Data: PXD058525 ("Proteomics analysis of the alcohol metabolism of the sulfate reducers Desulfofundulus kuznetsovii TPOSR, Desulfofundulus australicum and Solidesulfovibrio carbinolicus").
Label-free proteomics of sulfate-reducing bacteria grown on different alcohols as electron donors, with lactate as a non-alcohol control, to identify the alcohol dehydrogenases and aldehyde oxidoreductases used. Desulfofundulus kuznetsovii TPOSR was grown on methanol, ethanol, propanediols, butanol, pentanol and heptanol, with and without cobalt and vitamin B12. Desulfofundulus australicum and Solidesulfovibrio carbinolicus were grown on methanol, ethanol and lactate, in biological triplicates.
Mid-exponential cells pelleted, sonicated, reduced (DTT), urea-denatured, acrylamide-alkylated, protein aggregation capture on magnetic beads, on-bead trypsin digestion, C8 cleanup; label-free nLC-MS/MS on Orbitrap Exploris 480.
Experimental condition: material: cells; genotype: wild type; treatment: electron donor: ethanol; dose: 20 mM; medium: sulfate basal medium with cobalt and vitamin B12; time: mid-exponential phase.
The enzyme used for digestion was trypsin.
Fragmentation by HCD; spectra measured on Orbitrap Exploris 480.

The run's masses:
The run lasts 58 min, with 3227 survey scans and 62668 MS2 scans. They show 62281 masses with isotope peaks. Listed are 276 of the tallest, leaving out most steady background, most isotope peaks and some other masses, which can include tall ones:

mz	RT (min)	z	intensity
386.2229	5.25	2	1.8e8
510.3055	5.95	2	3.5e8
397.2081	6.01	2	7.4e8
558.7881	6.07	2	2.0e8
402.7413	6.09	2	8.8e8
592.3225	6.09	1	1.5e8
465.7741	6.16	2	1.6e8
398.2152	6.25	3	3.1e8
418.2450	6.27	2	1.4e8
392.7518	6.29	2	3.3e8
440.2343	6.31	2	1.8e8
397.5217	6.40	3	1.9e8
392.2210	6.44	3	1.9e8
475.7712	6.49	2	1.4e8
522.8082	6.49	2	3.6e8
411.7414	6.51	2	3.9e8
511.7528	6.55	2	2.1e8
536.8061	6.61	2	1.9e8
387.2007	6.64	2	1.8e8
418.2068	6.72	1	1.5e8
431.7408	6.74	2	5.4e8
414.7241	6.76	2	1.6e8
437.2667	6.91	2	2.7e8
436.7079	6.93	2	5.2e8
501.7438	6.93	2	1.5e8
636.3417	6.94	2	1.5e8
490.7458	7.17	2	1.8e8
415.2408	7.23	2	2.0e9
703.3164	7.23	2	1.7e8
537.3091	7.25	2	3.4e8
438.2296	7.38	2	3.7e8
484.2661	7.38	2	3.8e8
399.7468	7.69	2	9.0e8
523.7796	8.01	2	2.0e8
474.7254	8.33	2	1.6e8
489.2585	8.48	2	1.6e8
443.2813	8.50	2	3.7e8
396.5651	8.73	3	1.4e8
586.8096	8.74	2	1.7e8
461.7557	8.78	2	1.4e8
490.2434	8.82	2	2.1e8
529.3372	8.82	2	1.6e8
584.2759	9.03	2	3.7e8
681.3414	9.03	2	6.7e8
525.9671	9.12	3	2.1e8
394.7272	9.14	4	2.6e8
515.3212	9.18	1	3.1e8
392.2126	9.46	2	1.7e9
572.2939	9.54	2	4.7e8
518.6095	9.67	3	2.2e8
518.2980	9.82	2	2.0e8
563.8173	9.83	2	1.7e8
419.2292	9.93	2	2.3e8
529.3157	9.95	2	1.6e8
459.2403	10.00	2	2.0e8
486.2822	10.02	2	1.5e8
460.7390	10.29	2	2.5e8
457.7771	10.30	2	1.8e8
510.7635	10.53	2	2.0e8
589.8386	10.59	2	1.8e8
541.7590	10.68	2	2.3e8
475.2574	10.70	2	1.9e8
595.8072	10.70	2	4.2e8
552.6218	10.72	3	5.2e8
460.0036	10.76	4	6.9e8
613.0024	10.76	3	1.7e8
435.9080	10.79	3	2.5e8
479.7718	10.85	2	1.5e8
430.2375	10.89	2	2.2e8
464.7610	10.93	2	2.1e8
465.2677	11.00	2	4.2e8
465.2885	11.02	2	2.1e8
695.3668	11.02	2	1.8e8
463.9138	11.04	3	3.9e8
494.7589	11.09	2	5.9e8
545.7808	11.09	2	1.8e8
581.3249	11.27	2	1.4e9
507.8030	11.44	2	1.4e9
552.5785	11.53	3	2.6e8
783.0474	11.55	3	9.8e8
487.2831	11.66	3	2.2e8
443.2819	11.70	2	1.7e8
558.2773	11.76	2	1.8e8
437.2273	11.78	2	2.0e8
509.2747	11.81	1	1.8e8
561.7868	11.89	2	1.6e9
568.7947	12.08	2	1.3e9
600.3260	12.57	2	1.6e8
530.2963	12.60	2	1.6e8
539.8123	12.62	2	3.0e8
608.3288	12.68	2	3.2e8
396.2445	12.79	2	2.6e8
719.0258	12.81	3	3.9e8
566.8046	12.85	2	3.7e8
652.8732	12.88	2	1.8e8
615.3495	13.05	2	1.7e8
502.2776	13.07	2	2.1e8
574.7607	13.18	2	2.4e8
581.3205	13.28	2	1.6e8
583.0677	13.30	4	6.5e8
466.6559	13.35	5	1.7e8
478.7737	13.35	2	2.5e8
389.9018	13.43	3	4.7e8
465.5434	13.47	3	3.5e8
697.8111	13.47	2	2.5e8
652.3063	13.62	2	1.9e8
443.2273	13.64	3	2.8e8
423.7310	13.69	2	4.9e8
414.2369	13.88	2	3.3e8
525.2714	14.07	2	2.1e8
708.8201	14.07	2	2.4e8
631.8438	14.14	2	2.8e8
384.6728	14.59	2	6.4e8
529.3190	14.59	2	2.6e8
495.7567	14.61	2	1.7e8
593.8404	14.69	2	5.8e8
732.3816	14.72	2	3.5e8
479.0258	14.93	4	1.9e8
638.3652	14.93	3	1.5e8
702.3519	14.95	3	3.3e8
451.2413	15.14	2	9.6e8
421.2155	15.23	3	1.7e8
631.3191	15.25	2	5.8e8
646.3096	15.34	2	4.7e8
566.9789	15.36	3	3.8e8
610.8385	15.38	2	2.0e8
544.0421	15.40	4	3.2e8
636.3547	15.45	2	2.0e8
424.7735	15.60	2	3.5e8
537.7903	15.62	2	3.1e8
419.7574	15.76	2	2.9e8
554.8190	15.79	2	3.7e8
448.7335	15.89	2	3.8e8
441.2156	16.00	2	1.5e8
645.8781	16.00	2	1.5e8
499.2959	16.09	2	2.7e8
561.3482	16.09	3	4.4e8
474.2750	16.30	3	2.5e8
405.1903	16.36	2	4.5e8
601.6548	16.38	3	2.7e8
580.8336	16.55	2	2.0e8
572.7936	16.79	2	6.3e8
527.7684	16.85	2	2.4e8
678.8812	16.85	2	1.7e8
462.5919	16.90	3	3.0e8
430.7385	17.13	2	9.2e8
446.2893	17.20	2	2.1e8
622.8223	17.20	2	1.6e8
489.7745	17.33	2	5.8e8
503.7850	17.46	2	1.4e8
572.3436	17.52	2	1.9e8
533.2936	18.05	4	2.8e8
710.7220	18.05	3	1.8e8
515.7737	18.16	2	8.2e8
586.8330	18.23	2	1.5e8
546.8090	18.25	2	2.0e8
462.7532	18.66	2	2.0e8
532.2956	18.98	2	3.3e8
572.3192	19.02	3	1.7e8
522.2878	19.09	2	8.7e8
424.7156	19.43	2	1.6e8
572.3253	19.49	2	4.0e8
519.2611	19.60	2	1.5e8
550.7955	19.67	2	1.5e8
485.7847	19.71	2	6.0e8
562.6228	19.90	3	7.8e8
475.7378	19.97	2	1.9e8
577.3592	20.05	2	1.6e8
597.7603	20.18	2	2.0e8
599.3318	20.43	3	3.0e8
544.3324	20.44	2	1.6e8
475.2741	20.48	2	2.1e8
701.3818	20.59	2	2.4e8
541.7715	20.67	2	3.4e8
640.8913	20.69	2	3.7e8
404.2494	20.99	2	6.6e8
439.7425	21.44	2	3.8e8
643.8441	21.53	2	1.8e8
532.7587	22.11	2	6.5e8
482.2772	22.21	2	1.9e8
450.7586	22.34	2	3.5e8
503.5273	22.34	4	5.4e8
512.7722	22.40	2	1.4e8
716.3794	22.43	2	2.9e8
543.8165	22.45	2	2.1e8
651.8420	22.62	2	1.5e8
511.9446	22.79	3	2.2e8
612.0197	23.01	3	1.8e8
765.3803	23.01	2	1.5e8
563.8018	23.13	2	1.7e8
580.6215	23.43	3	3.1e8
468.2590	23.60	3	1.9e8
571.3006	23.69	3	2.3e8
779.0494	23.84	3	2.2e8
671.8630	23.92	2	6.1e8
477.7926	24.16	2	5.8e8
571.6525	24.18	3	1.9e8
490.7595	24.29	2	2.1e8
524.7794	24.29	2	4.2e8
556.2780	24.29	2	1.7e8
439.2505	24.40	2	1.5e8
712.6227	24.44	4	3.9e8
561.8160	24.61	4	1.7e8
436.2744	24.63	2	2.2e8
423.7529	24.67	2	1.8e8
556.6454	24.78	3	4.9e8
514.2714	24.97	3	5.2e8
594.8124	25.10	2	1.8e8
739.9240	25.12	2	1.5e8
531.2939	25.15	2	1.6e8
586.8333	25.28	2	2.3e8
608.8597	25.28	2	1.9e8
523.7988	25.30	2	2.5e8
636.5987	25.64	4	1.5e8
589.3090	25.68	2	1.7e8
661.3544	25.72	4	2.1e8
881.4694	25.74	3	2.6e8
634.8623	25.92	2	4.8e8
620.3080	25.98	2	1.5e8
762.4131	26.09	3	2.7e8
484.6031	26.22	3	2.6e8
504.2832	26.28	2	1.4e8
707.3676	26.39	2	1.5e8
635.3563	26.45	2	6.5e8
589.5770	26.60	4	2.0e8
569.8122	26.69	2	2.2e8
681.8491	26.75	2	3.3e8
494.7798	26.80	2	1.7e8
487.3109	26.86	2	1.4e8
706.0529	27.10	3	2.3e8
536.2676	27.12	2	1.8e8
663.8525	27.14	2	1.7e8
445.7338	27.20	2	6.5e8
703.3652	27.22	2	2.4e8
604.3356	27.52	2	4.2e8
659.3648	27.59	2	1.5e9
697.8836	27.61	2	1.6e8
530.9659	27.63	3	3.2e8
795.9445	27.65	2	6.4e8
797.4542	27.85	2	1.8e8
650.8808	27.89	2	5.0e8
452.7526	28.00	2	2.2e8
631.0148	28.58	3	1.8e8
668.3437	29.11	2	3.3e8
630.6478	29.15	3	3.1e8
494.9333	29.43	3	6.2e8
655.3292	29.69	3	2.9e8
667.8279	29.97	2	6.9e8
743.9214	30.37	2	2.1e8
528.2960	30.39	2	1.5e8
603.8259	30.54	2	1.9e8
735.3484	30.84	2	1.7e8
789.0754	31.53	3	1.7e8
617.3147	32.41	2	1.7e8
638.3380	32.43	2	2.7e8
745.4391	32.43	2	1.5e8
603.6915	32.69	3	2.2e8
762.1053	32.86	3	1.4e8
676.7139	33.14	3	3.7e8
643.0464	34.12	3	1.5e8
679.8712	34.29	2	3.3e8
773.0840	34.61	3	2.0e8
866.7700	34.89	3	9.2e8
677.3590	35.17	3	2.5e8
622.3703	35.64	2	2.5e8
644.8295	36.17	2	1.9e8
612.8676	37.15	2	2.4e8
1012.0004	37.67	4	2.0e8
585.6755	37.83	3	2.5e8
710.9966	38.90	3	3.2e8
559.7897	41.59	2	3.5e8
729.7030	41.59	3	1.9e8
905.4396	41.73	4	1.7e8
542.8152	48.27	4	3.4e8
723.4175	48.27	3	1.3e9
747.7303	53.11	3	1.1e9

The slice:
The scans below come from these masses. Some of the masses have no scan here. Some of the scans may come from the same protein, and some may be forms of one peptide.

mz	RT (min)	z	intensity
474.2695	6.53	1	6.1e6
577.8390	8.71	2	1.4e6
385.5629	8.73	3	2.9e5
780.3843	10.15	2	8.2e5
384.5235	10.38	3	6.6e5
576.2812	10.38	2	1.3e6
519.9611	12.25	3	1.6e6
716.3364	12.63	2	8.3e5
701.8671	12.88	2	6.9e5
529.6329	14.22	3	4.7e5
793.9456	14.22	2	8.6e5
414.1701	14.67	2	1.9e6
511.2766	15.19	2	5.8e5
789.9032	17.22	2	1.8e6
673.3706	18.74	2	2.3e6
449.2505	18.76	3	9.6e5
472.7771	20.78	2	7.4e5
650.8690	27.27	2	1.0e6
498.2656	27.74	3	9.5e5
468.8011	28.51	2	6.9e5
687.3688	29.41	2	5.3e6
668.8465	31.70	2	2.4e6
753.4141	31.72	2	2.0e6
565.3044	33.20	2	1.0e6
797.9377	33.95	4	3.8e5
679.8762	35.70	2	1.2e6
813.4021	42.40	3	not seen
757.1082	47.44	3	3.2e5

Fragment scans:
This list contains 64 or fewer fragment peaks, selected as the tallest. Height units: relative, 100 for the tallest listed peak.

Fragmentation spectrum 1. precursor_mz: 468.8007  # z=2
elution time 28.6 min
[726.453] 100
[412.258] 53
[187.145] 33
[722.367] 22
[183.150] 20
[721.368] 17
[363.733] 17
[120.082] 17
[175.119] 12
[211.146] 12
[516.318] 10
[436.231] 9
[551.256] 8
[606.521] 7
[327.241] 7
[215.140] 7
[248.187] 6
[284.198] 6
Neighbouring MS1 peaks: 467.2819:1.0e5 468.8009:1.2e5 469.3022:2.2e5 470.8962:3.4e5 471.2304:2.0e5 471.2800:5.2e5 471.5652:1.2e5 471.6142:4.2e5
Ion assignments:
- 175.119: y1 +R
- 516.318: y4 +LLD
- 726.453: y6 +PI
- 363.733: y6²⁺
- 412.258: y7²⁺ +P
- 211.146: b2 +LP
- 183.150: a2
Top hit: LPPILLDR (confidence 98%)

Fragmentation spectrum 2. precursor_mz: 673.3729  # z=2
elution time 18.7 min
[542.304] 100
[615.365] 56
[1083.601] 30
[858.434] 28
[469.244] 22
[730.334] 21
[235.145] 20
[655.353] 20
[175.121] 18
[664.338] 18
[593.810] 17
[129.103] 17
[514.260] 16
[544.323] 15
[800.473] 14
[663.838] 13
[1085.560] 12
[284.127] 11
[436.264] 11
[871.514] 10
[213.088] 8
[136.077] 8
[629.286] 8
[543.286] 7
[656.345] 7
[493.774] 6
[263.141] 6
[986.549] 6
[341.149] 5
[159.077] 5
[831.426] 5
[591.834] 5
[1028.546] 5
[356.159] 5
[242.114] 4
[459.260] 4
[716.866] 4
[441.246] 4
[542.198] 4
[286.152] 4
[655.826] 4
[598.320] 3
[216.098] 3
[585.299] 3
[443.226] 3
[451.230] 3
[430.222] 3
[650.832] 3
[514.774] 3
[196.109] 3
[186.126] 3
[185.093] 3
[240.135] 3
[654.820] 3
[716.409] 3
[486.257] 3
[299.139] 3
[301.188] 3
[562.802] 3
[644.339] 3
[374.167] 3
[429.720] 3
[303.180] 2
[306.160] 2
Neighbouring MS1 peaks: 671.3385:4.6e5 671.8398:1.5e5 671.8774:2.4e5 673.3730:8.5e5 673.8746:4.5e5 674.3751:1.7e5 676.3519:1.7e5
Ion assignments:
- 175.121: y1 +R
- 615.365: y5
- 800.473: y7 +GK
- 871.514: y8 +A
- 436.264: y8²⁺
- 986.549: y9 +D
- 493.774: y9²⁺
- 1083.601: y10 +P
- 542.304: y10²⁺
- 591.834: y11²⁺ +V
- 263.141: b2 +YV
- 235.145: a2
- 185.093: int. PD-CO
- 186.126: int. GK
- 213.088: int. PD
- 284.127: int. PDA
- 341.149: int. PDAG
- 469.244: int. PDAGK
- 136.077: imm. Y
Top hit: YVPDAGKPPVFR (confidence 99%)

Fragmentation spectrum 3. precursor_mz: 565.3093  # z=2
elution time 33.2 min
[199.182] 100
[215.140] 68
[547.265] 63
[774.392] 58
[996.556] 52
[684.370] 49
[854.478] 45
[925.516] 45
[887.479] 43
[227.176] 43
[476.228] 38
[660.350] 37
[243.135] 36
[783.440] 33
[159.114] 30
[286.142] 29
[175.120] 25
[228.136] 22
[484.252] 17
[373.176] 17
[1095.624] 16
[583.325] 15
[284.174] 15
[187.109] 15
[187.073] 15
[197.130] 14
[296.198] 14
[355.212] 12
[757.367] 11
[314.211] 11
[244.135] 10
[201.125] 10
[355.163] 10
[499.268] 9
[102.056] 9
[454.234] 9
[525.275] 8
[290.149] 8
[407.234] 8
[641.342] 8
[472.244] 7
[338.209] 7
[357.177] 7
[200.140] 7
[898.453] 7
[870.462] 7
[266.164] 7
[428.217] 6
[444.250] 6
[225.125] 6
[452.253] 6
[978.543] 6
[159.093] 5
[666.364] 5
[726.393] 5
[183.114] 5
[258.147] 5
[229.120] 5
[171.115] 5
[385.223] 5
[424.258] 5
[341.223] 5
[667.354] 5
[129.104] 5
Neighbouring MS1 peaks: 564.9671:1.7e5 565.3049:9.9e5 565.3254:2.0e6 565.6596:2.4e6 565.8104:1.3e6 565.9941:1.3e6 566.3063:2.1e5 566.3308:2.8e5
Ion assignments:
- 175.120: y1 +R
- 290.149: y2 +D
- 476.228: y3 +W
- 547.265: y4 +A
- 660.350: y5 +L
- 774.392: y6 +N
- 887.479: y7 +L
- 243.135: b2 +EL
- 757.367: y6-NH3
- 225.125: b2-H2O
- 338.209: b3-H2O
- 452.253: b4-H2O
- 102.056: a1
- 215.140: a2
- 341.223: int. LLN
- 159.093: imm. W
Top hit: ELLNLAWDR (confidence 99%)
Likely also present: ILSVGEVAAAVTVEAHK (3+), giving b2 227.176, y2 284.174, b3 314.211, y3 355.212, y4 484.252, y5 583.325, y6 684.370, y7 783.440, y8 854.478, y9 925.516, y10 996.556, y11 1095.624

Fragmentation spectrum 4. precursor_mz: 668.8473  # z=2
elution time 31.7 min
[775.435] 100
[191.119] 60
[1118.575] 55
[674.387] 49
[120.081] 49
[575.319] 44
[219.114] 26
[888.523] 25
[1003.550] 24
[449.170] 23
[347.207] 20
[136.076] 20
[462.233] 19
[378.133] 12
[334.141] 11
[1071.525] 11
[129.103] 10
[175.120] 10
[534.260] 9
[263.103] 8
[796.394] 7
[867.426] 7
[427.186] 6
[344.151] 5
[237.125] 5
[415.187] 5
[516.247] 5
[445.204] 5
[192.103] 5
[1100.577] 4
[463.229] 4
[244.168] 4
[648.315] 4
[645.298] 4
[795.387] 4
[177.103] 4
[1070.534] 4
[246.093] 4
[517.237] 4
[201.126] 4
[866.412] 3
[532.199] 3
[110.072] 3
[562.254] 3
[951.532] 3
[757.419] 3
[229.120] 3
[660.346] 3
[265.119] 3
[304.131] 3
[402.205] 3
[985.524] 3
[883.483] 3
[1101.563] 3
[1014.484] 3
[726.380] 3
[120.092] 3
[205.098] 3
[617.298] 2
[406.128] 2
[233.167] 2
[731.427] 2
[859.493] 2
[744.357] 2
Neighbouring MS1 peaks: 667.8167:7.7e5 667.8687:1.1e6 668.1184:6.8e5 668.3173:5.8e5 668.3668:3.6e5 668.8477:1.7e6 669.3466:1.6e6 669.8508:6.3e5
Ion assignments:
- 175.120: y1 +R
- 347.207: y3 +AT
- 462.233: y4 +D
- 575.319: y5 +L
- 674.387: y6 +V
- 775.435: y7 +T
- 888.523: y8 +L
- 1003.550: y9 +D
- 1118.575: y10 +D
- 219.114: b2 +AF
- 334.141: b3 +D
- 449.170: b4 +D
- 562.254: b5 +L
- 445.204: y4-NH3
- 757.419: y7-H2O
- 645.298: b6-H2O
- 744.357: b7-H2O
- 191.119: a2
- 534.260: a5
- 201.126: int. TV
- 229.120: int. DL
- 263.103: int. FD
- 378.133: int. FDD
- 120.081: imm. F
Top hit: AFDDLTVLDATR (confidence 99%)

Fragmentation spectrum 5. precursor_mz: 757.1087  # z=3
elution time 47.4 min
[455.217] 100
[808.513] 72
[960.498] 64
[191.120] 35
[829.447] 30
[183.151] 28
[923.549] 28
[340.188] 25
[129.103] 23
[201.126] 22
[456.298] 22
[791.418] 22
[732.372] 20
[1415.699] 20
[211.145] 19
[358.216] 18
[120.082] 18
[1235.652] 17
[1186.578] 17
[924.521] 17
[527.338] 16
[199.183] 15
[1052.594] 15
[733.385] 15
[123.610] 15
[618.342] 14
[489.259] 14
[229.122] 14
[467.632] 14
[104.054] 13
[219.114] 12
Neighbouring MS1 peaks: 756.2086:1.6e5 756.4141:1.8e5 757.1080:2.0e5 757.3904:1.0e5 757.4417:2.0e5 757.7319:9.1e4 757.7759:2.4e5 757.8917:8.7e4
Ion assignments:
- 456.298: y4
- 527.338: y5 +A
- 808.513: y8 +PAL
- 923.549: y9 +D
- 199.183: a2
Top hit: LLPPVDAALGSLAQDPALAALPR (confidence 60%); other (confidence 40%)

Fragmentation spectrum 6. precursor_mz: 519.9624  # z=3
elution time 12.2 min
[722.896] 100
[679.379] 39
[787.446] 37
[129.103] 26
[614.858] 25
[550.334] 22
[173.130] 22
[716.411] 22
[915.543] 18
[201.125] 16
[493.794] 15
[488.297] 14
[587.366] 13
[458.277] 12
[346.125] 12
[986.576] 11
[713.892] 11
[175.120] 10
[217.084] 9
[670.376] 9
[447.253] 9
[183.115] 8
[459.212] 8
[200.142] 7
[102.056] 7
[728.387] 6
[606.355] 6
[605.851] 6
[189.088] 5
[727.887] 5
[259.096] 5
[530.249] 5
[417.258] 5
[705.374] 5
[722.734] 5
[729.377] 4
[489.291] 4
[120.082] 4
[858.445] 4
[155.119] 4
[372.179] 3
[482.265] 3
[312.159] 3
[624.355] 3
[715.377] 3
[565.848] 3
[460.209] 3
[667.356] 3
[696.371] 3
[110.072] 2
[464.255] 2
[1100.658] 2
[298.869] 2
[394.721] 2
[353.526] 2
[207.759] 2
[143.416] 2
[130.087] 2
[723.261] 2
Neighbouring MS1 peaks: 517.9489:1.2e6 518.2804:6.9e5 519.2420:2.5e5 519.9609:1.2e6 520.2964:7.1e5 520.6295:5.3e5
Ion assignments:
- 175.120: y1 +R
- 417.258: y3 +NK
- 488.297: y4 +A
- 587.366: y5 +V
- 716.411: y6 +E
- 787.446: y7 +A
- 915.543: y8 +K
- 458.277: y8²⁺
- 986.576: y9 +A
- 493.794: y9²⁺
- 550.334: y10²⁺ +L
- 614.858: y11²⁺ +E
- 679.379: y12²⁺ +E
- 722.896: y13²⁺ +S
- 482.265: y13³⁺
- 201.125: b2 +LS
- 459.212: b4 +EE
- 605.851: y11-H2O²⁺
- 670.376: y12-H2O²⁺
- 713.892: y13-H2O²⁺
- 183.115: b2-H2O
- 312.159: b3-H2O
- 173.130: a2
- 189.088: int. SE-CO
- 200.142: int. AK
- 217.084: int. SE
- 259.096: int. EE
- 346.125: int. SEE
- 372.179: int. EEL
- 102.056: imm. E
- 606.355: y11-H2O²⁺ iso1
Top hit: LSEELAKAEVANKR (confidence 99%)

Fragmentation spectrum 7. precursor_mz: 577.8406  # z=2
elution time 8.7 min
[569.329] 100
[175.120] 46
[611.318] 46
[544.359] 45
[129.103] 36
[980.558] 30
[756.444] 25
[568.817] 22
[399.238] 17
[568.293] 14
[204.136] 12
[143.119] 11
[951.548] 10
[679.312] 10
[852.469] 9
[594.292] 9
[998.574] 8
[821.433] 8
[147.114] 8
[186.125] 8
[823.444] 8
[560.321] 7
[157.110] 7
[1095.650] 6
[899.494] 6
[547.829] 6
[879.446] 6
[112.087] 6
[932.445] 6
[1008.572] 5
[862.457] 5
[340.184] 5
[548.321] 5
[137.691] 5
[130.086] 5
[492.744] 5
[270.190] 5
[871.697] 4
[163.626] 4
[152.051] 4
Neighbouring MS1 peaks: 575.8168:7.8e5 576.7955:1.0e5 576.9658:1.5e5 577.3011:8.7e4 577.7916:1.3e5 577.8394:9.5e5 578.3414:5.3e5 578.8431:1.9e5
Ion assignments:
- 175.120: y1 +R
- 544.359: y5
- 756.444: y7 +PD
- 998.574: y9 +LE
- 399.238: b3 +RLE
- 611.318: b5 +PD
- 852.469: b8 +IAG
- 980.558: b9 +K
- 157.110: y1-H2O
- 594.292: b5-NH3
- 569.329: p-NH3²⁺
- 186.125: int. GK
- 112.087: imm. R-NH3
Top hit: RLEPDIAGKR (confidence 99%)

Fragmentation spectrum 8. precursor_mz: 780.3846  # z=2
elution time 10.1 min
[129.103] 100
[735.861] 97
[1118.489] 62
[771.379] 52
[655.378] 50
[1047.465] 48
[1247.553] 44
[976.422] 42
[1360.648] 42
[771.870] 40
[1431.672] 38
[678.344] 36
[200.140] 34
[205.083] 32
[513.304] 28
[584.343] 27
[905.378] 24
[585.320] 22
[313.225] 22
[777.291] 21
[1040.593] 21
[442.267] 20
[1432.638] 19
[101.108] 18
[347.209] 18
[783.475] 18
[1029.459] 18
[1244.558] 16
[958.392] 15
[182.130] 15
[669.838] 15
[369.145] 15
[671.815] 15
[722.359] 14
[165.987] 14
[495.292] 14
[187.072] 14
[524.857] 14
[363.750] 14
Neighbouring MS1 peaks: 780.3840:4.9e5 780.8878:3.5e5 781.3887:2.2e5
Ion assignments:
- 205.083: y2 +DA
- 777.291: y8
- 905.378: y9 +K
- 976.422: y10 +A
- 1047.465: y11 +A
- 1118.489: y12 +A
- 1247.553: y13 +E
- 1431.672: y15 +AL
- 200.140: b2 +KA
- 313.225: b3 +L
- 442.267: b4 +E
- 513.304: b5 +A
- 584.343: b6 +A
- 655.378: b7 +A
- 783.475: b8 +K
- 585.320: b12²⁺
- 678.344: b14²⁺ +GE
- 735.861: b15²⁺ +D
- 187.072: y2-H2O
- 1029.459: y11-H2O
- 671.815: y14-H2O²⁺
- 182.130: b2-H2O
- 495.292: b5-H2O
- 669.838: b14-NH3²⁺
- 101.108: a1
- 771.379: p-H2O²⁺
- 771.870: p-NH3²⁺
Top hit: KALEAAAKAGEEGEDA (confidence 99%)

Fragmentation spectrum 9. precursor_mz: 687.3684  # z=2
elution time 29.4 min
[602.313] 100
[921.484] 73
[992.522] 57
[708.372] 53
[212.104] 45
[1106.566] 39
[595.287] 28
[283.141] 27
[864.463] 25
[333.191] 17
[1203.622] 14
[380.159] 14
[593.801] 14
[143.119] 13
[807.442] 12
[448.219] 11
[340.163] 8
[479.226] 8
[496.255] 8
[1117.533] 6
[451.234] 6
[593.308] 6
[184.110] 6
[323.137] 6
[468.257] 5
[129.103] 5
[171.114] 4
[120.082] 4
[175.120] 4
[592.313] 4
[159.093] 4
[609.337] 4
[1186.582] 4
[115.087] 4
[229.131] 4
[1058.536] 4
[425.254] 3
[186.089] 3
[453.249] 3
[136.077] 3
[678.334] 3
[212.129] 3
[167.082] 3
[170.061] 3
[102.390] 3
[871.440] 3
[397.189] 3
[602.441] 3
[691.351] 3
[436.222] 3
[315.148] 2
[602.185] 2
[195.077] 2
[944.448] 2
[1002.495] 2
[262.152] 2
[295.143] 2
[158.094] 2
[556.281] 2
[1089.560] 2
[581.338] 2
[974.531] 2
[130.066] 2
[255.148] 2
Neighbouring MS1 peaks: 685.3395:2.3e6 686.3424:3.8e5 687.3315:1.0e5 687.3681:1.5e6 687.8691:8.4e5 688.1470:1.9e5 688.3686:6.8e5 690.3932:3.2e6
Ion assignments:
- 175.120: y1 +R
- 262.152: y2 +S
- 333.191: y3 +A
- 448.219: y4 +D
- 595.287: y5 +F
- 708.372: y6 +L
- 807.442: y7 +V
- 864.463: y8 +G
- 921.484: y9 +G
- 992.522: y10 +A
- 1106.566: y11 +N
- 1203.622: y12 +P
- 602.313: y12²⁺
- 171.114: b2 +GL
- 453.249: b5 +PNA
- 158.094: y1-NH3
- 691.351: y6-NH3
- 1186.582: y12-NH3
- 593.308: y12-H2O²⁺
- 593.801: y12-NH3²⁺
- 436.222: b5-NH3
- 143.119: a2
- 425.254: a5
- 184.110: int. PN-CO
- 186.089: int. NA
- 212.104: int. PN
- 283.141: int. PNA
- 340.163: int. PNAG
- 496.255: int. PNAGGV
- 120.082: imm. F
Top hit: GLPNAGGVLFDASR (confidence 99%)

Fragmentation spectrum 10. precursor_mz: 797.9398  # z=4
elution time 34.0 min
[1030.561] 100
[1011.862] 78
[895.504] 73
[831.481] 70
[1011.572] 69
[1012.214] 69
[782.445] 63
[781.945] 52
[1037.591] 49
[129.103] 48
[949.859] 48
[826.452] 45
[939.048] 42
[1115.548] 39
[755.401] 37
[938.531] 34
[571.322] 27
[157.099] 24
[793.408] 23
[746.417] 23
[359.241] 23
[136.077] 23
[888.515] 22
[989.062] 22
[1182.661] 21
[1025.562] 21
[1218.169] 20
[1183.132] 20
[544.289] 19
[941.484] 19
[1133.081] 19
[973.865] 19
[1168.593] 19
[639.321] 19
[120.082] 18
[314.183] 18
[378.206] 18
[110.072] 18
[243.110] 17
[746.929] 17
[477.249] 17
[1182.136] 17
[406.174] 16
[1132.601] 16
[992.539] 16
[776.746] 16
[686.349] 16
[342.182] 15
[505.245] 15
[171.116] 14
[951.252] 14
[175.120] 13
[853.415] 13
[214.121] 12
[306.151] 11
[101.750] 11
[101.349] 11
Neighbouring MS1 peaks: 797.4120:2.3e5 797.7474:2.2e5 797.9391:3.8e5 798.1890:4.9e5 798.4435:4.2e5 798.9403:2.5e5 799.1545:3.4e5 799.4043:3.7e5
Ion assignments:
- 175.120: y1 +R
- 359.241: y3 +AL
- 571.322: y5 +PD
- 755.401: y7 +PS
- 378.206: y7²⁺
- 826.452: y8 +A
- 941.484: y9 +D
- 746.417: y14²⁺
- 781.945: y15²⁺ +A
- 831.481: y16²⁺ +V
- 938.531: y18²⁺ +TL
- 989.062: y19²⁺ +T
- 1037.591: y20²⁺ +P
- 895.504: y25³⁺
- 949.859: y26³⁺ +Y
- 992.539: y28³⁺ +GA
- 1030.561: y30³⁺ +GG
- 157.099: b2 +VG
- 214.121: b3 +G
- 342.182: b5 +GA
- 505.245: b6 +Y
- 1115.548: b11
- 1182.136: b23²⁺
- 129.103: a2
- 314.183: a5
- 477.249: a6
- 171.116: int. VA
- 243.110: int. GGGA
- 136.077: imm. Y
- 782.445: y15²⁺ iso1
Top hit: VGGGAYPERDLPTTLVALRPLADAPSPDALR (confidence 99%)

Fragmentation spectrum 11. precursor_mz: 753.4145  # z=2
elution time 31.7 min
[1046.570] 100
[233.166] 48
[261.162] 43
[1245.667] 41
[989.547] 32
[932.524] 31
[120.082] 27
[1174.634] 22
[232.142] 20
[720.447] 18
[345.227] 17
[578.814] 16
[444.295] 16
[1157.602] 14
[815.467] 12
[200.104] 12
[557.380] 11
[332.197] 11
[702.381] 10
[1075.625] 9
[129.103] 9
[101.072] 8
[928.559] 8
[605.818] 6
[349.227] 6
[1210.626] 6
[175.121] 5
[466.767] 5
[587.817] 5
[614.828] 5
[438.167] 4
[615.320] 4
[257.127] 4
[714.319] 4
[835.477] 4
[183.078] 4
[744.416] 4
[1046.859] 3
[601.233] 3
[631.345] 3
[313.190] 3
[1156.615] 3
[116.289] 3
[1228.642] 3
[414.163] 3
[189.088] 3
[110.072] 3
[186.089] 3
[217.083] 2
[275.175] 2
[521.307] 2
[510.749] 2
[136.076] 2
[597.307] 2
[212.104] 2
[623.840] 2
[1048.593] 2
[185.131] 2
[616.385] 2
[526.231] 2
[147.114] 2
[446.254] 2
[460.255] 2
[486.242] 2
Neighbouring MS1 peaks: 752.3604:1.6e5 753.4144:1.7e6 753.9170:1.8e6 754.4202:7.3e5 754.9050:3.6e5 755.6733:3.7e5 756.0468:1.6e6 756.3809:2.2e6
Ion assignments:
- 175.121: y1 +R
- 232.142: y2 +G
- 345.227: y3 +I
- 444.295: y4 +V
- 557.380: y5 +L
- 720.447: y6 +Y
- 835.477: y7 +D
- 932.524: y8 +P
- 466.767: y8²⁺
- 989.547: y9 +G
- 1046.570: y10 +G
- 1174.634: y11 +Q
- 587.817: y11²⁺
- 1245.667: y12 +A
- 261.162: b2 +FL
- 332.197: b3 +A
- 460.255: b4 +Q
- 1156.615: y11-H2O
- 1157.602: y11-NH3
- 578.814: y11-H2O²⁺
- 1228.642: y12-NH3
- 614.828: y12-NH3²⁺
- 233.166: a2
- 744.416: p-H2O²⁺
- 185.131: int. LA
- 186.089: int. QG
- 200.104: int. AQ
- 212.104: int. GGP
- 257.127: int. AQG
- 313.190: int. LAQ
- 101.072: imm. Q
- 120.082: imm. F
- 136.076: imm. Y
Top hit: FLAQGGPDYLVIGR (confidence 99%)
Likely also present: TDSGAFLLAENIGAK (2+), giving y1 147.114, b2 217.083, y3 275.175, y6 631.345, y7 702.381, y8 815.467, y10 1075.625

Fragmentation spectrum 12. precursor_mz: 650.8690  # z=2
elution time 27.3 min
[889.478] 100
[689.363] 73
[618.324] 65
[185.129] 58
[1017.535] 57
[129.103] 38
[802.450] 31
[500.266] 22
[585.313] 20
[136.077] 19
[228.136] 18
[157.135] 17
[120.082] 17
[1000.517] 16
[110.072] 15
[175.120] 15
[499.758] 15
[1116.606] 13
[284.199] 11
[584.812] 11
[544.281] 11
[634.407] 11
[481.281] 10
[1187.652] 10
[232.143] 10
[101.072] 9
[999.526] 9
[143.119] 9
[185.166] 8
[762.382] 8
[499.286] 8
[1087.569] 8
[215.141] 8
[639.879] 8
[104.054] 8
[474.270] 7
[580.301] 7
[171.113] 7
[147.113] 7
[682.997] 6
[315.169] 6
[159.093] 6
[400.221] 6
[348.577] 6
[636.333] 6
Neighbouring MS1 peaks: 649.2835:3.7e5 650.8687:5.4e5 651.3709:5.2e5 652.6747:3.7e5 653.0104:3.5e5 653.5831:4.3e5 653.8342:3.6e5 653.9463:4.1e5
Ion assignments:
- 175.120: y1 +R
- 232.143: y2 +G
- 474.270: y4 +LE
- 618.324: y6 +GS
- 689.363: y7 +A
- 802.450: y8 +L
- 889.478: y9 +S
- 1017.535: y10 +Q
- 1116.606: y11 +V
- 1187.652: y12 +A
- 185.129: b2 +IA
- 284.199: b3 +V
- 499.286: b5 +QS
- 544.281: y5-NH3
- 999.526: y10-H2O
- 1000.517: y10-NH3
- 500.266: y10-H2O²⁺
- 585.313: y12-H2O²⁺
- 481.281: b5-H2O
- 157.135: a2
- 143.119: int. AV-CO
- 171.113: int. AV
- 228.136: int. VQ
- 315.169: int. VQS
- 400.221: int. QSLA
- 101.072: imm. Q
Top hit: IAVQSLAGSLEGR (confidence 99%)

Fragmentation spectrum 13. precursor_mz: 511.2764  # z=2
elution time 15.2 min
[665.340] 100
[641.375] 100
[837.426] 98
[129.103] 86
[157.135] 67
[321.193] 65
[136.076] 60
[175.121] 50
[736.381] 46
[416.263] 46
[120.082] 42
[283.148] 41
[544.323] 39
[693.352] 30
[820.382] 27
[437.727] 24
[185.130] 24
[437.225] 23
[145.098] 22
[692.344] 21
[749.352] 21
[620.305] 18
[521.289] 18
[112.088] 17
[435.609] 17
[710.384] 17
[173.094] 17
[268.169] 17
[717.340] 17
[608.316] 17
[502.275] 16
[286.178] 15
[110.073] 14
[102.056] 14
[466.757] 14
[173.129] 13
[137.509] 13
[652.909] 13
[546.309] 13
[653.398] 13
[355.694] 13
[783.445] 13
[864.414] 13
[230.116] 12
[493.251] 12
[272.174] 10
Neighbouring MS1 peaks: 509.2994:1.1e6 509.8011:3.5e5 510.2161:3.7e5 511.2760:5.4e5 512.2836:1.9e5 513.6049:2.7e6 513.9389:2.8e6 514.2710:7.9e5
Ion assignments:
- 175.121: y1 +R
- 521.289: y5
- 608.316: y6 +S
- 665.340: y7 +G
- 736.381: y8 +A
- 837.426: y9 +T
- 185.130: b2 +AI
- 286.178: b3 +T
- 466.757: y10-H2O²⁺
- 268.169: b3-H2O
- 157.135: a2
- 502.275: p-H2O²⁺
- 230.116: int. TAG
- 112.088: imm. R-NH3
- 120.082: imm. F
Top hit: AITAGSGFAAR (confidence 99%)

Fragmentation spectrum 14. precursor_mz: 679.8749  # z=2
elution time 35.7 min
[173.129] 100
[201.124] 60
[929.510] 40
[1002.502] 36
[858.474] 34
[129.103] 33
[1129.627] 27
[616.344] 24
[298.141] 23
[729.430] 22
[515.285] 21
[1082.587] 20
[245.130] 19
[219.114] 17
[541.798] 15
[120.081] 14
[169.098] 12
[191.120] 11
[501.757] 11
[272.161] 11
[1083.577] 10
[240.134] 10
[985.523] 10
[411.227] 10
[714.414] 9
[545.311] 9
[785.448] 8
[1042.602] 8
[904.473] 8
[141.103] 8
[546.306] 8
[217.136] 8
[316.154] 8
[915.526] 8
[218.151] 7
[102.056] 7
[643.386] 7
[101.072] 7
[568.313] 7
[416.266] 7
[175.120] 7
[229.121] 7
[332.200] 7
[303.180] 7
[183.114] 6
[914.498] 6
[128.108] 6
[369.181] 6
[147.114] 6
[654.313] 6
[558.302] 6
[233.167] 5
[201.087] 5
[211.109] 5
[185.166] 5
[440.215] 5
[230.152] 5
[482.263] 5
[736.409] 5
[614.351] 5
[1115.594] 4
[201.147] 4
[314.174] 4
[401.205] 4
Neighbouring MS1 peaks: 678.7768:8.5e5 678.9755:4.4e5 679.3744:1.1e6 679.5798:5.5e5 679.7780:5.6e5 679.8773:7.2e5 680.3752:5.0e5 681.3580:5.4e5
Ion assignments:
- 175.120: y1 +R
- 303.180: y3 +GA
- 416.266: y4 +L
- 545.311: y5 +E
- 616.344: y6 +A
- 729.430: y7 +L
- 858.474: y8 +E
- 929.510: y9 +A
- 1042.602: y10 +L
- 1129.627: y11 +S
- 229.121: b2 +EV
- 316.154: b3 +S
- 211.109: b2-H2O
- 298.141: b3-H2O
- 411.227: b4-H2O
- 482.263: b5-H2O
- 102.056: a1
- 201.124: a2
- 272.161: int. SLA
- 314.174: int. LAE
- 401.205: int. SLAE
Top hit: EVSLAELAELGAR selected as M+1 (confidence 99%)

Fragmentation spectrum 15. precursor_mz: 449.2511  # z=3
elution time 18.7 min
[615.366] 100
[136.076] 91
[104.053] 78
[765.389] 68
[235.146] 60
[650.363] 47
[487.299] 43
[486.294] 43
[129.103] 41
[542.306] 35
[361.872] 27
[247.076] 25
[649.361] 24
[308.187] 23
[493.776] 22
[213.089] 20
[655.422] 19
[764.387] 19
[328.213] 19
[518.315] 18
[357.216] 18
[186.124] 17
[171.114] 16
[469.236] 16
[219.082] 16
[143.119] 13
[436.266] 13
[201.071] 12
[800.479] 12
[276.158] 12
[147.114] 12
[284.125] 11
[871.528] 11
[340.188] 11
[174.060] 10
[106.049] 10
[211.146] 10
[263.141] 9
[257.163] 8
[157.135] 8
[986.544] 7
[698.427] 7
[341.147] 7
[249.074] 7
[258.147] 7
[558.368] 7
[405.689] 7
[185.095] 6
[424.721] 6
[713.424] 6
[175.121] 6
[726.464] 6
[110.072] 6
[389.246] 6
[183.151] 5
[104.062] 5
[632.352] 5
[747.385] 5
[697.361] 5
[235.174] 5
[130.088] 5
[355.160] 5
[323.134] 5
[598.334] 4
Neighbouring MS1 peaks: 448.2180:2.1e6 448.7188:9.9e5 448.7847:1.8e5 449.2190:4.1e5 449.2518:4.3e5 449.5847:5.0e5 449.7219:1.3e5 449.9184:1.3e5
Same neutral mass as scan 2, in a different charge state and at about the same time. Shared peaks include scan 2's y1, y5, y7, y8, y8²⁺, y9, y9²⁺ and y10²⁺.
Ion assignments:
- 175.121: y1 +R
- 518.315: y4 +PVF
- 615.366: y5 +P
- 308.187: y5²⁺
- 800.479: y7 +GK
- 871.528: y8 +A
- 436.266: y8²⁺
- 986.544: y9 +D
- 493.776: y9²⁺
- 542.306: y10²⁺ +P
- 361.872: y10³⁺
- 263.141: b2 +YV
- 598.334: y5-NH3
- 235.146: a2
- 257.163: int. AGK
- 284.125: int. PDA
- 341.147: int. PDAG
- 136.076: imm. Y
Top hit: YVPDAGKPPVFR (confidence 99%)

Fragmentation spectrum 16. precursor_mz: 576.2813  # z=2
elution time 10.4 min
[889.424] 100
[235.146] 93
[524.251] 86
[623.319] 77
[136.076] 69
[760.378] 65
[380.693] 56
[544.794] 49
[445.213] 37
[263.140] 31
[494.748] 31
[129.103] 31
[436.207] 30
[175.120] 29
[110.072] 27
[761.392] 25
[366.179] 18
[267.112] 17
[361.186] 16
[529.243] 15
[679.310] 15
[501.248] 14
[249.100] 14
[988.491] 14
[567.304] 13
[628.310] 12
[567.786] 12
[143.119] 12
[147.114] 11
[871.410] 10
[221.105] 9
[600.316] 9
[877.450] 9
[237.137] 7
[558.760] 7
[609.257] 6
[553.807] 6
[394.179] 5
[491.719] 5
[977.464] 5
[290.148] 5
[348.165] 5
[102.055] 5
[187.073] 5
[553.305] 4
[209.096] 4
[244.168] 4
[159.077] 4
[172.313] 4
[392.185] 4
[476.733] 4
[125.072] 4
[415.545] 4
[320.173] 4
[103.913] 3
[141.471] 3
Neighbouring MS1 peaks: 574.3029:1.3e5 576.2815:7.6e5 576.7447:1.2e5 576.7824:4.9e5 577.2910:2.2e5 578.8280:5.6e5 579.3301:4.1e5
Ion assignments:
- 175.120: y1 +R
- 361.186: y3 +GE
- 524.251: y4 +Y
- 623.319: y5 +V
- 760.378: y6 +H
- 380.693: y6²⁺
- 889.424: y7 +E
- 445.213: y7²⁺
- 988.491: y8 +V
- 494.748: y8²⁺
- 263.140: b2 +YV
- 392.185: b3 +E
- 529.243: b4 +H
- 628.310: b5 +V
- 871.410: y7-H2O
- 436.207: y7-H2O²⁺
- 235.146: a2
- 501.248: a4
- 600.316: a5
- 159.077: int. GE-CO
- 187.073: int. GE
- 237.137: int. HV
- 249.100: int. EH-H2O
- 267.112: int. EH
- 366.179: int. VEH
- 102.055: imm. E
- 110.072: imm. H
- 136.076: imm. Y
Top hit: YVEHVYGER (confidence 99%)

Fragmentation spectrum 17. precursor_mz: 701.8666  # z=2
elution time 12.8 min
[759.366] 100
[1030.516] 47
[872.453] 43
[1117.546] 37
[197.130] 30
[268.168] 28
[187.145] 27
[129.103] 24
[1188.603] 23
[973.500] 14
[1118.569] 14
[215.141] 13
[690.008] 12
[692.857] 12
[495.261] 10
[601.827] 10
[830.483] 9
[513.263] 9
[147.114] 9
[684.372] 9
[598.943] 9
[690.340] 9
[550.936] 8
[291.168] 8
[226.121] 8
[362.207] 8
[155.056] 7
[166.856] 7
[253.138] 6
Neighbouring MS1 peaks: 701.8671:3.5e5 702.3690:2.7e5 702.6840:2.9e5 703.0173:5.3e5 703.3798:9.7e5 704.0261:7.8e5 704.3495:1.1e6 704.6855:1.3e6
Ion assignments:
- 147.114: y1 +K
- 291.168: y3 +SG
- 362.207: y4 +A
- 759.366: y8
- 872.453: y9 +L
- 973.500: y10 +T
- 1030.516: y11 +G
- 1117.546: y12 +S
- 1188.603: y13 +A
- 215.141: b2 +IT
- 129.103: y1-H2O
- 197.130: b2-H2O
- 268.168: b3-H2O
- 513.263: b6-H2O
- 187.145: a2
- 692.857: p-H2O²⁺
Top hit: ITASGTLGPNEASGK (confidence 99%)

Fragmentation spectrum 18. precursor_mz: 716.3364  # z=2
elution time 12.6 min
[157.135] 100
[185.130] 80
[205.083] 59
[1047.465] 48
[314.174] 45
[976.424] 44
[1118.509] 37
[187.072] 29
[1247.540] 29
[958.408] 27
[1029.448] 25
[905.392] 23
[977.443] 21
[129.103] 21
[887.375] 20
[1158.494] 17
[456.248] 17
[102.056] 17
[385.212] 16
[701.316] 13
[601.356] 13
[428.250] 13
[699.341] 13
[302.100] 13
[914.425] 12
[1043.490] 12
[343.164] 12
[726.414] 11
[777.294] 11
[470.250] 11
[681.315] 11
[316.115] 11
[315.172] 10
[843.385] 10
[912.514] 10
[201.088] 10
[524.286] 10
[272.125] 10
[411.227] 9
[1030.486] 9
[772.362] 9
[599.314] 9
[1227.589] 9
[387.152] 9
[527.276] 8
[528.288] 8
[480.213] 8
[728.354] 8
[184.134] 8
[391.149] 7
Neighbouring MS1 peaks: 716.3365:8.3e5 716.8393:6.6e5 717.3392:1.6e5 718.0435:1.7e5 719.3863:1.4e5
Against scan 8, this peptide measures about 128.10 Da lighter. The peaks in common include scan 8's y2, y8, y9, y10, y11, y12 and y13. Moved by the same mass: that scan's b3 to 185.130 (b2 here), b4 to 314.174 (b3 here), b5 to 385.212 (b4 here), b6 to 456.248 (b5 here).
Ion assignments:
- 205.083: y2 +DA
- 391.149: y4 +GE
- 777.294: y8
- 905.392: y9 +K
- 976.424: y10 +A
- 1047.465: y11 +A
- 1118.509: y12 +A
- 1247.540: y13 +E
- 185.130: b2 +AL
- 314.174: b3 +E
- 385.212: b4 +A
- 456.248: b5 +A
- 726.414: b8 +AKA
- 1227.589: b13
- 187.072: y2-H2O
- 316.115: y3-H2O
- 887.375: y9-H2O
- 958.408: y10-H2O
- 1029.448: y11-H2O
- 157.135: a2
- 428.250: a5
- 201.088: int. EA
- 272.125: int. EAA
- 302.100: int. GED
- 343.164: int. EAAA
- 387.152: int. AGEE
- 102.056: imm. E
Top hit: ALEAAAKAGEEGEDA (confidence 99%)

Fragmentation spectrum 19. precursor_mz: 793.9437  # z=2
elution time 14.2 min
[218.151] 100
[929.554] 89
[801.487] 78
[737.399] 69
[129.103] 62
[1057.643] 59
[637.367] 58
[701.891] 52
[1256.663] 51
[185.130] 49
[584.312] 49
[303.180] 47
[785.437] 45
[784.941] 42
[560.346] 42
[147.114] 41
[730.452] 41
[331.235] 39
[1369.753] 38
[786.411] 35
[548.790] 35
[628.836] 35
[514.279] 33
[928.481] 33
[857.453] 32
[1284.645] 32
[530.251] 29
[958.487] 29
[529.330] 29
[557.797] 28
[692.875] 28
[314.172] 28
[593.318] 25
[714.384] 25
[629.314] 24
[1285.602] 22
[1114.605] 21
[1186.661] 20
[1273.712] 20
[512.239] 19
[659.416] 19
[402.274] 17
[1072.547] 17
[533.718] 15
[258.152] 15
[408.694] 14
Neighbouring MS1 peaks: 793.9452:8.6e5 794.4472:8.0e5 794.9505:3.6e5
Ion assignments:
- 147.114: y1 +K
- 218.151: y2 +A
- 331.235: y3 +I
- 402.274: y4 +A
- 560.346: y6 +SA
- 659.416: y7 +V
- 730.452: y8 +A
- 801.487: y9 +A
- 929.554: y10 +Q
- 1057.643: y11 +K
- 529.330: y11²⁺
- 1273.712: y13 +SE
- 637.367: y13²⁺
- 701.891: y14²⁺ +E
- 737.399: y15²⁺ +A
- 185.130: b2 +IA
- 314.172: b3 +E
- 530.251: b5 +SE
- 786.411: b7 +KQ
- 857.453: b8 +A
- 928.481: b9 +A
- 514.279: b10²⁺ +V
- 1114.605: b11 +S
- 557.797: b11²⁺
- 593.318: b12²⁺ +A
- 1256.663: b13 +A
- 628.836: b13²⁺
- 1369.753: b14 +I
- 129.103: y1-H2O
- 692.875: y14-H2O²⁺
- 512.239: b5-H2O
- 548.790: b11-H2O²⁺
- 584.312: b12-H2O²⁺
- 784.941: p-H2O²⁺
- 785.437: p-NH3²⁺
Top hit: IAESEKQAAVSAAIAK (confidence 99%)

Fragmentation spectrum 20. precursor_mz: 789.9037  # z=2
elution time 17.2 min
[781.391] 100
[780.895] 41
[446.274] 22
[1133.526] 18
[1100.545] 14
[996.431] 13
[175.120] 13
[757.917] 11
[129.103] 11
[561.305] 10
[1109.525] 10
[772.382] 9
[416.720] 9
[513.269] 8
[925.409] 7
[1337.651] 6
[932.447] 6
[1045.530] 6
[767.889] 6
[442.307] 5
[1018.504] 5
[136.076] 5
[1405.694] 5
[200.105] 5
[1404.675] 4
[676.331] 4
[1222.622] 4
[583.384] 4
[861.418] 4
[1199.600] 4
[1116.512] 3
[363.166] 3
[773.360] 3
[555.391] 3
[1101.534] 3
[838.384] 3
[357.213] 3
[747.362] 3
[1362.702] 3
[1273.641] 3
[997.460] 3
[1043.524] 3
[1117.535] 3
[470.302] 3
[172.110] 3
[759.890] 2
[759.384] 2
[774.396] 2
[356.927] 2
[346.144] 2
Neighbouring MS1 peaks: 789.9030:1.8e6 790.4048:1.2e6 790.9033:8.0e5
Ion assignments:
- 175.120: y1 +R
- 446.274: y4 +VTA
- 561.305: y5 +D
- 676.331: y6 +D
- 416.720: y7²⁺ +R
- 200.105: b2 +QA
- 363.166: b3 +Y
- 747.362: b7
- 1018.504: b9 +RD
- 1133.526: b10 +D
- 1404.675: b13 +VTA
- 1043.524: y9-NH3
- 1100.545: y10-NH3
- 1199.600: y11-NH3
- 346.144: b3-NH3
- 1116.512: b10-NH3
- 172.110: a2
- 780.895: p-H2O²⁺
- 781.391: p-NH3²⁺
- 136.076: imm. Y
Top hit: QAYVGLDRDDVTAR (confidence 99%)
Likely also present: KIDIIASGM[+15.9949]SATAER (2+), giving b3 357.213, b4 470.302, b5 583.384, y9 925.409, y11 1109.525, y12 1222.622, y13 1337.651

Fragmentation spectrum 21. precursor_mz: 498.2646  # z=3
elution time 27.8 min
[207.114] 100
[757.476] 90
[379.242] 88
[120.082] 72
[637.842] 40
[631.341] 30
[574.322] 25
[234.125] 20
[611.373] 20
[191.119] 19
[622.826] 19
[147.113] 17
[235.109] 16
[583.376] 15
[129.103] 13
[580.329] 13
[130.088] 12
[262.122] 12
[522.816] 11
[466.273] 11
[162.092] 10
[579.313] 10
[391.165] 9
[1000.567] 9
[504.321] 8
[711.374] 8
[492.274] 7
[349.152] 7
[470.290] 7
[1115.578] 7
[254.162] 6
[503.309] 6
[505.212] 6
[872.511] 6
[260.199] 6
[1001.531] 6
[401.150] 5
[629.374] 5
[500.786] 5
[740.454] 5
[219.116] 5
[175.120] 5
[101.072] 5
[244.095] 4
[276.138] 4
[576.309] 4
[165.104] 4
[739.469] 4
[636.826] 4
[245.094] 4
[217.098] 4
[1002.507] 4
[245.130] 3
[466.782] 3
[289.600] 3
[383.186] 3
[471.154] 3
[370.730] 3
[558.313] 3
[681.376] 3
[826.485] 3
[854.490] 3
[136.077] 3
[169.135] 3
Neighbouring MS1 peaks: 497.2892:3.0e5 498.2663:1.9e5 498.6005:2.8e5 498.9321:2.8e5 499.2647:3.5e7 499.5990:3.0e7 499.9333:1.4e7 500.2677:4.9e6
Compared with scan 4, the neutral mass is about 156.09 Da heavier. Recurring here: scan 4's b2 and y1. Shifted by that mass: scan 4's y3 to 503.309 (y4 here).
Ion assignments:
- 175.120: y1 +R
- 503.309: y4 +ATR
- 466.273: y8²⁺
- 522.816: y9²⁺ +L
- 580.329: y10²⁺ +D
- 637.842: y11²⁺ +D
- 711.374: y12²⁺ +F
- 219.116: b2 +AF
- 191.119: a2
- 120.082: imm. F
Top hit: AFDDLTVLDATRR (confidence 95%)
Likely also present: SFNFQDPRPFIK (3+), giving y1 147.113, b2 235.109, y2 260.199, b3 349.152, y4 504.321, y6 757.476, y8 1000.567

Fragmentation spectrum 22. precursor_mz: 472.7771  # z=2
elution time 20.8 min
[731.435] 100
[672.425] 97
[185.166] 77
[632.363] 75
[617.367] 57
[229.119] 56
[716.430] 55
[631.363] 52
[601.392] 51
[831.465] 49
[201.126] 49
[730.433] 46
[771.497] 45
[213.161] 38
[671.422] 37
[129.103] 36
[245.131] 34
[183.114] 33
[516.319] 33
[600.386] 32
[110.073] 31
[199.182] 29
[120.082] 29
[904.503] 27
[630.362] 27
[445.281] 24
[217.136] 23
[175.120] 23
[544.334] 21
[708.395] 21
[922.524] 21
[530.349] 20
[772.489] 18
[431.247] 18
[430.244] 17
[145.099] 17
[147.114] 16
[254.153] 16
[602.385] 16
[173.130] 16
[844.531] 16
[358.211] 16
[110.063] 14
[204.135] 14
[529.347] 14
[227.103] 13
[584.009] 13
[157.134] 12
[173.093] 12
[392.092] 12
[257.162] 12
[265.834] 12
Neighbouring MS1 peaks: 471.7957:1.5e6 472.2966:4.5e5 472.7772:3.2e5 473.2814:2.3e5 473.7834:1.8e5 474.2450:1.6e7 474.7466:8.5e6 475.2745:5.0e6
Ion assignments:
- 147.114: y1 +K
- 204.135: y2 +G
- 445.281: y5 +GLA
- 516.319: y6 +A
- 617.367: y7 +T
- 716.430: y8 +V
- 831.465: y9 +D
- 229.119: b2 +LD
- 129.103: y1-H2O
- 257.162: y3-H2O
- 201.126: a2
Top hit: LDVTAGLAGK (confidence 99%)

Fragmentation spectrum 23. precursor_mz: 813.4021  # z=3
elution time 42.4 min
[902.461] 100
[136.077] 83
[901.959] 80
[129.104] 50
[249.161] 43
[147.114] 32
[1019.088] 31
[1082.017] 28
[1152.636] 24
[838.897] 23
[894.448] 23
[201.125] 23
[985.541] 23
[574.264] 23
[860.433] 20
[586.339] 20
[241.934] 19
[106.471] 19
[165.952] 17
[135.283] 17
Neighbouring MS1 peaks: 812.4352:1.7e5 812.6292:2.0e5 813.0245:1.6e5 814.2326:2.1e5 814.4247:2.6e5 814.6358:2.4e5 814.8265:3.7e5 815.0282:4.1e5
Ion assignments: no ion series assigned
Top hit: no confident match

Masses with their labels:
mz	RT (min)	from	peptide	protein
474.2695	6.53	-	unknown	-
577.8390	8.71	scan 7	RLEPDIAGKR	Transcriptional regulator (A0A4P6HLC6)
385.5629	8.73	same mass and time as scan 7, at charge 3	RLEPDIAGKR	Transcriptional regulator (A0A4P6HLC6)
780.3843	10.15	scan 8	KALEAAAKAGEEGEDA	4Fe-4S ferredoxin-type domain-containing protein (A0A4P6HNZ1)
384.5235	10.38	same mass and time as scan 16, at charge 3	YVEHVYGER	4Fe-4S ferredoxin-type domain-containing protein (A0A4P6HNZ1)
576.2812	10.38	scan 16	YVEHVYGER	4Fe-4S ferredoxin-type domain-containing protein (A0A4P6HNZ1)
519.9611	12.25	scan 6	LSEELAKAEVANKR	4Fe-4S ferredoxin-type domain-containing protein (A0A4P6HNZ1)
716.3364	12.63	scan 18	ALEAAAKAGEEGEDA	4Fe-4S ferredoxin-type domain-containing protein (A0A4P6HNZ1)
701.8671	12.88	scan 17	ITASGTLGPNEASGK	Translocation and assembly module TamB C-terminal domain-containing protein (A0A4P6I3R0)
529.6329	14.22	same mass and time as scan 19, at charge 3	IAESEKQAAVSAAIAK	4Fe-4S ferredoxin-type domain-containing protein (A0A4P6HNZ1)
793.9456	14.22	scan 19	IAESEKQAAVSAAIAK	4Fe-4S ferredoxin-type domain-containing protein (A0A4P6HNZ1)
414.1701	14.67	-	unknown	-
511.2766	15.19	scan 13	AITAGSGFAAR	Translocation and assembly module TamB C-terminal domain-containing protein (A0A4P6I3R0)
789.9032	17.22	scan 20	QAYVGLDRDDVTAR	Transcriptional regulator (A0A4P6HLC6)
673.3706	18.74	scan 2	YVPDAGKPPVFR	4Fe-4S ferredoxin-type domain-containing protein (A0A4P6HNZ1)
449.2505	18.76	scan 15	YVPDAGKPPVFR	4Fe-4S ferredoxin-type domain-containing protein (A0A4P6HNZ1)
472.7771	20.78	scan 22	LDVTAGLAGK	Translocation and assembly module TamB C-terminal domain-containing protein (A0A4P6I3R0)
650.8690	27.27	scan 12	IAVQSLAGSLEGR	Translocation and assembly module TamB C-terminal domain-containing protein (A0A4P6I3R0)
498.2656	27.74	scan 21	AFDDLTVLDATRR	4Fe-4S ferredoxin-type domain-containing protein (A0A4P6HNZ1)
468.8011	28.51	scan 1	LPPILLDR	Translocation and assembly module TamB C-terminal domain-containing protein (A0A4P6I3R0)
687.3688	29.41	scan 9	GLPNAGGVLFDASR	4Fe-4S ferredoxin-type domain-containing protein (A0A4P6HNZ1)
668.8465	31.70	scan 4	AFDDLTVLDATR	4Fe-4S ferredoxin-type domain-containing protein (A0A4P6HNZ1)
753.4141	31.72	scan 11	FLAQGGPDYLVIGR	Transcriptional regulator (A0A4P6HLC6)
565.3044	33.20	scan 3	ELLNLAWDR	4Fe-4S ferredoxin-type domain-containing protein (A0A4P6HNZ1)
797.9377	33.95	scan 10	VGGGAYPERDLPTTLVALRPLADAPSPDALR	selA
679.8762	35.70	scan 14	EVSLAELAELGAR selected as M+1	selA
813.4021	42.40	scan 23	unknown	-
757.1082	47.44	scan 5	LLPPVDAALGSLAQDPALAALPR (uncertain)	selA, if the peptide is right

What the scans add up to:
- Scans 1, 12, 13, 17 and 22: 5 peptides of Translocation and assembly module TamB C-terminal domain-containing protein (C3Y92_15395, A0A4P6I3R0, Solidesulfovibrio carbinolicus). These scans cover residues 57-67, 150-157, 880-892, 923-937 and 1010-1019 of its 1488 residues.
- Scans 2, 3, 4, 6, 8, 9, 15, 16, 18, 19 and 21: 10 peptides of 4Fe-4S ferredoxin-type domain-containing protein (C3Y92_14640, A0A4P6HNZ1, Solidesulfovibrio carbinolicus). These scans cover residues 33-46, 69-81, 93-104, 201-209, 217-225, 290-305, 314-327 and 335-350 of its 350 residues.
- Scans 7, 11 and 20: 3 peptides of Transcriptional regulator (C3Y92_11360, A0A4P6HLC6, Solidesulfovibrio carbinolicus). These scans cover residues 70-83, 101-110 and 124-137 of its 145 residues.
- Scans 10 and 14: 2 peptides of L-seryl-tRNA(Sec) selenium transferase (selA, A0A4P6HIS5, Solidesulfovibrio carbinolicus). These scans cover residues 237-249 and 393-423 of its 470 residues. Scan 5 may belong here too.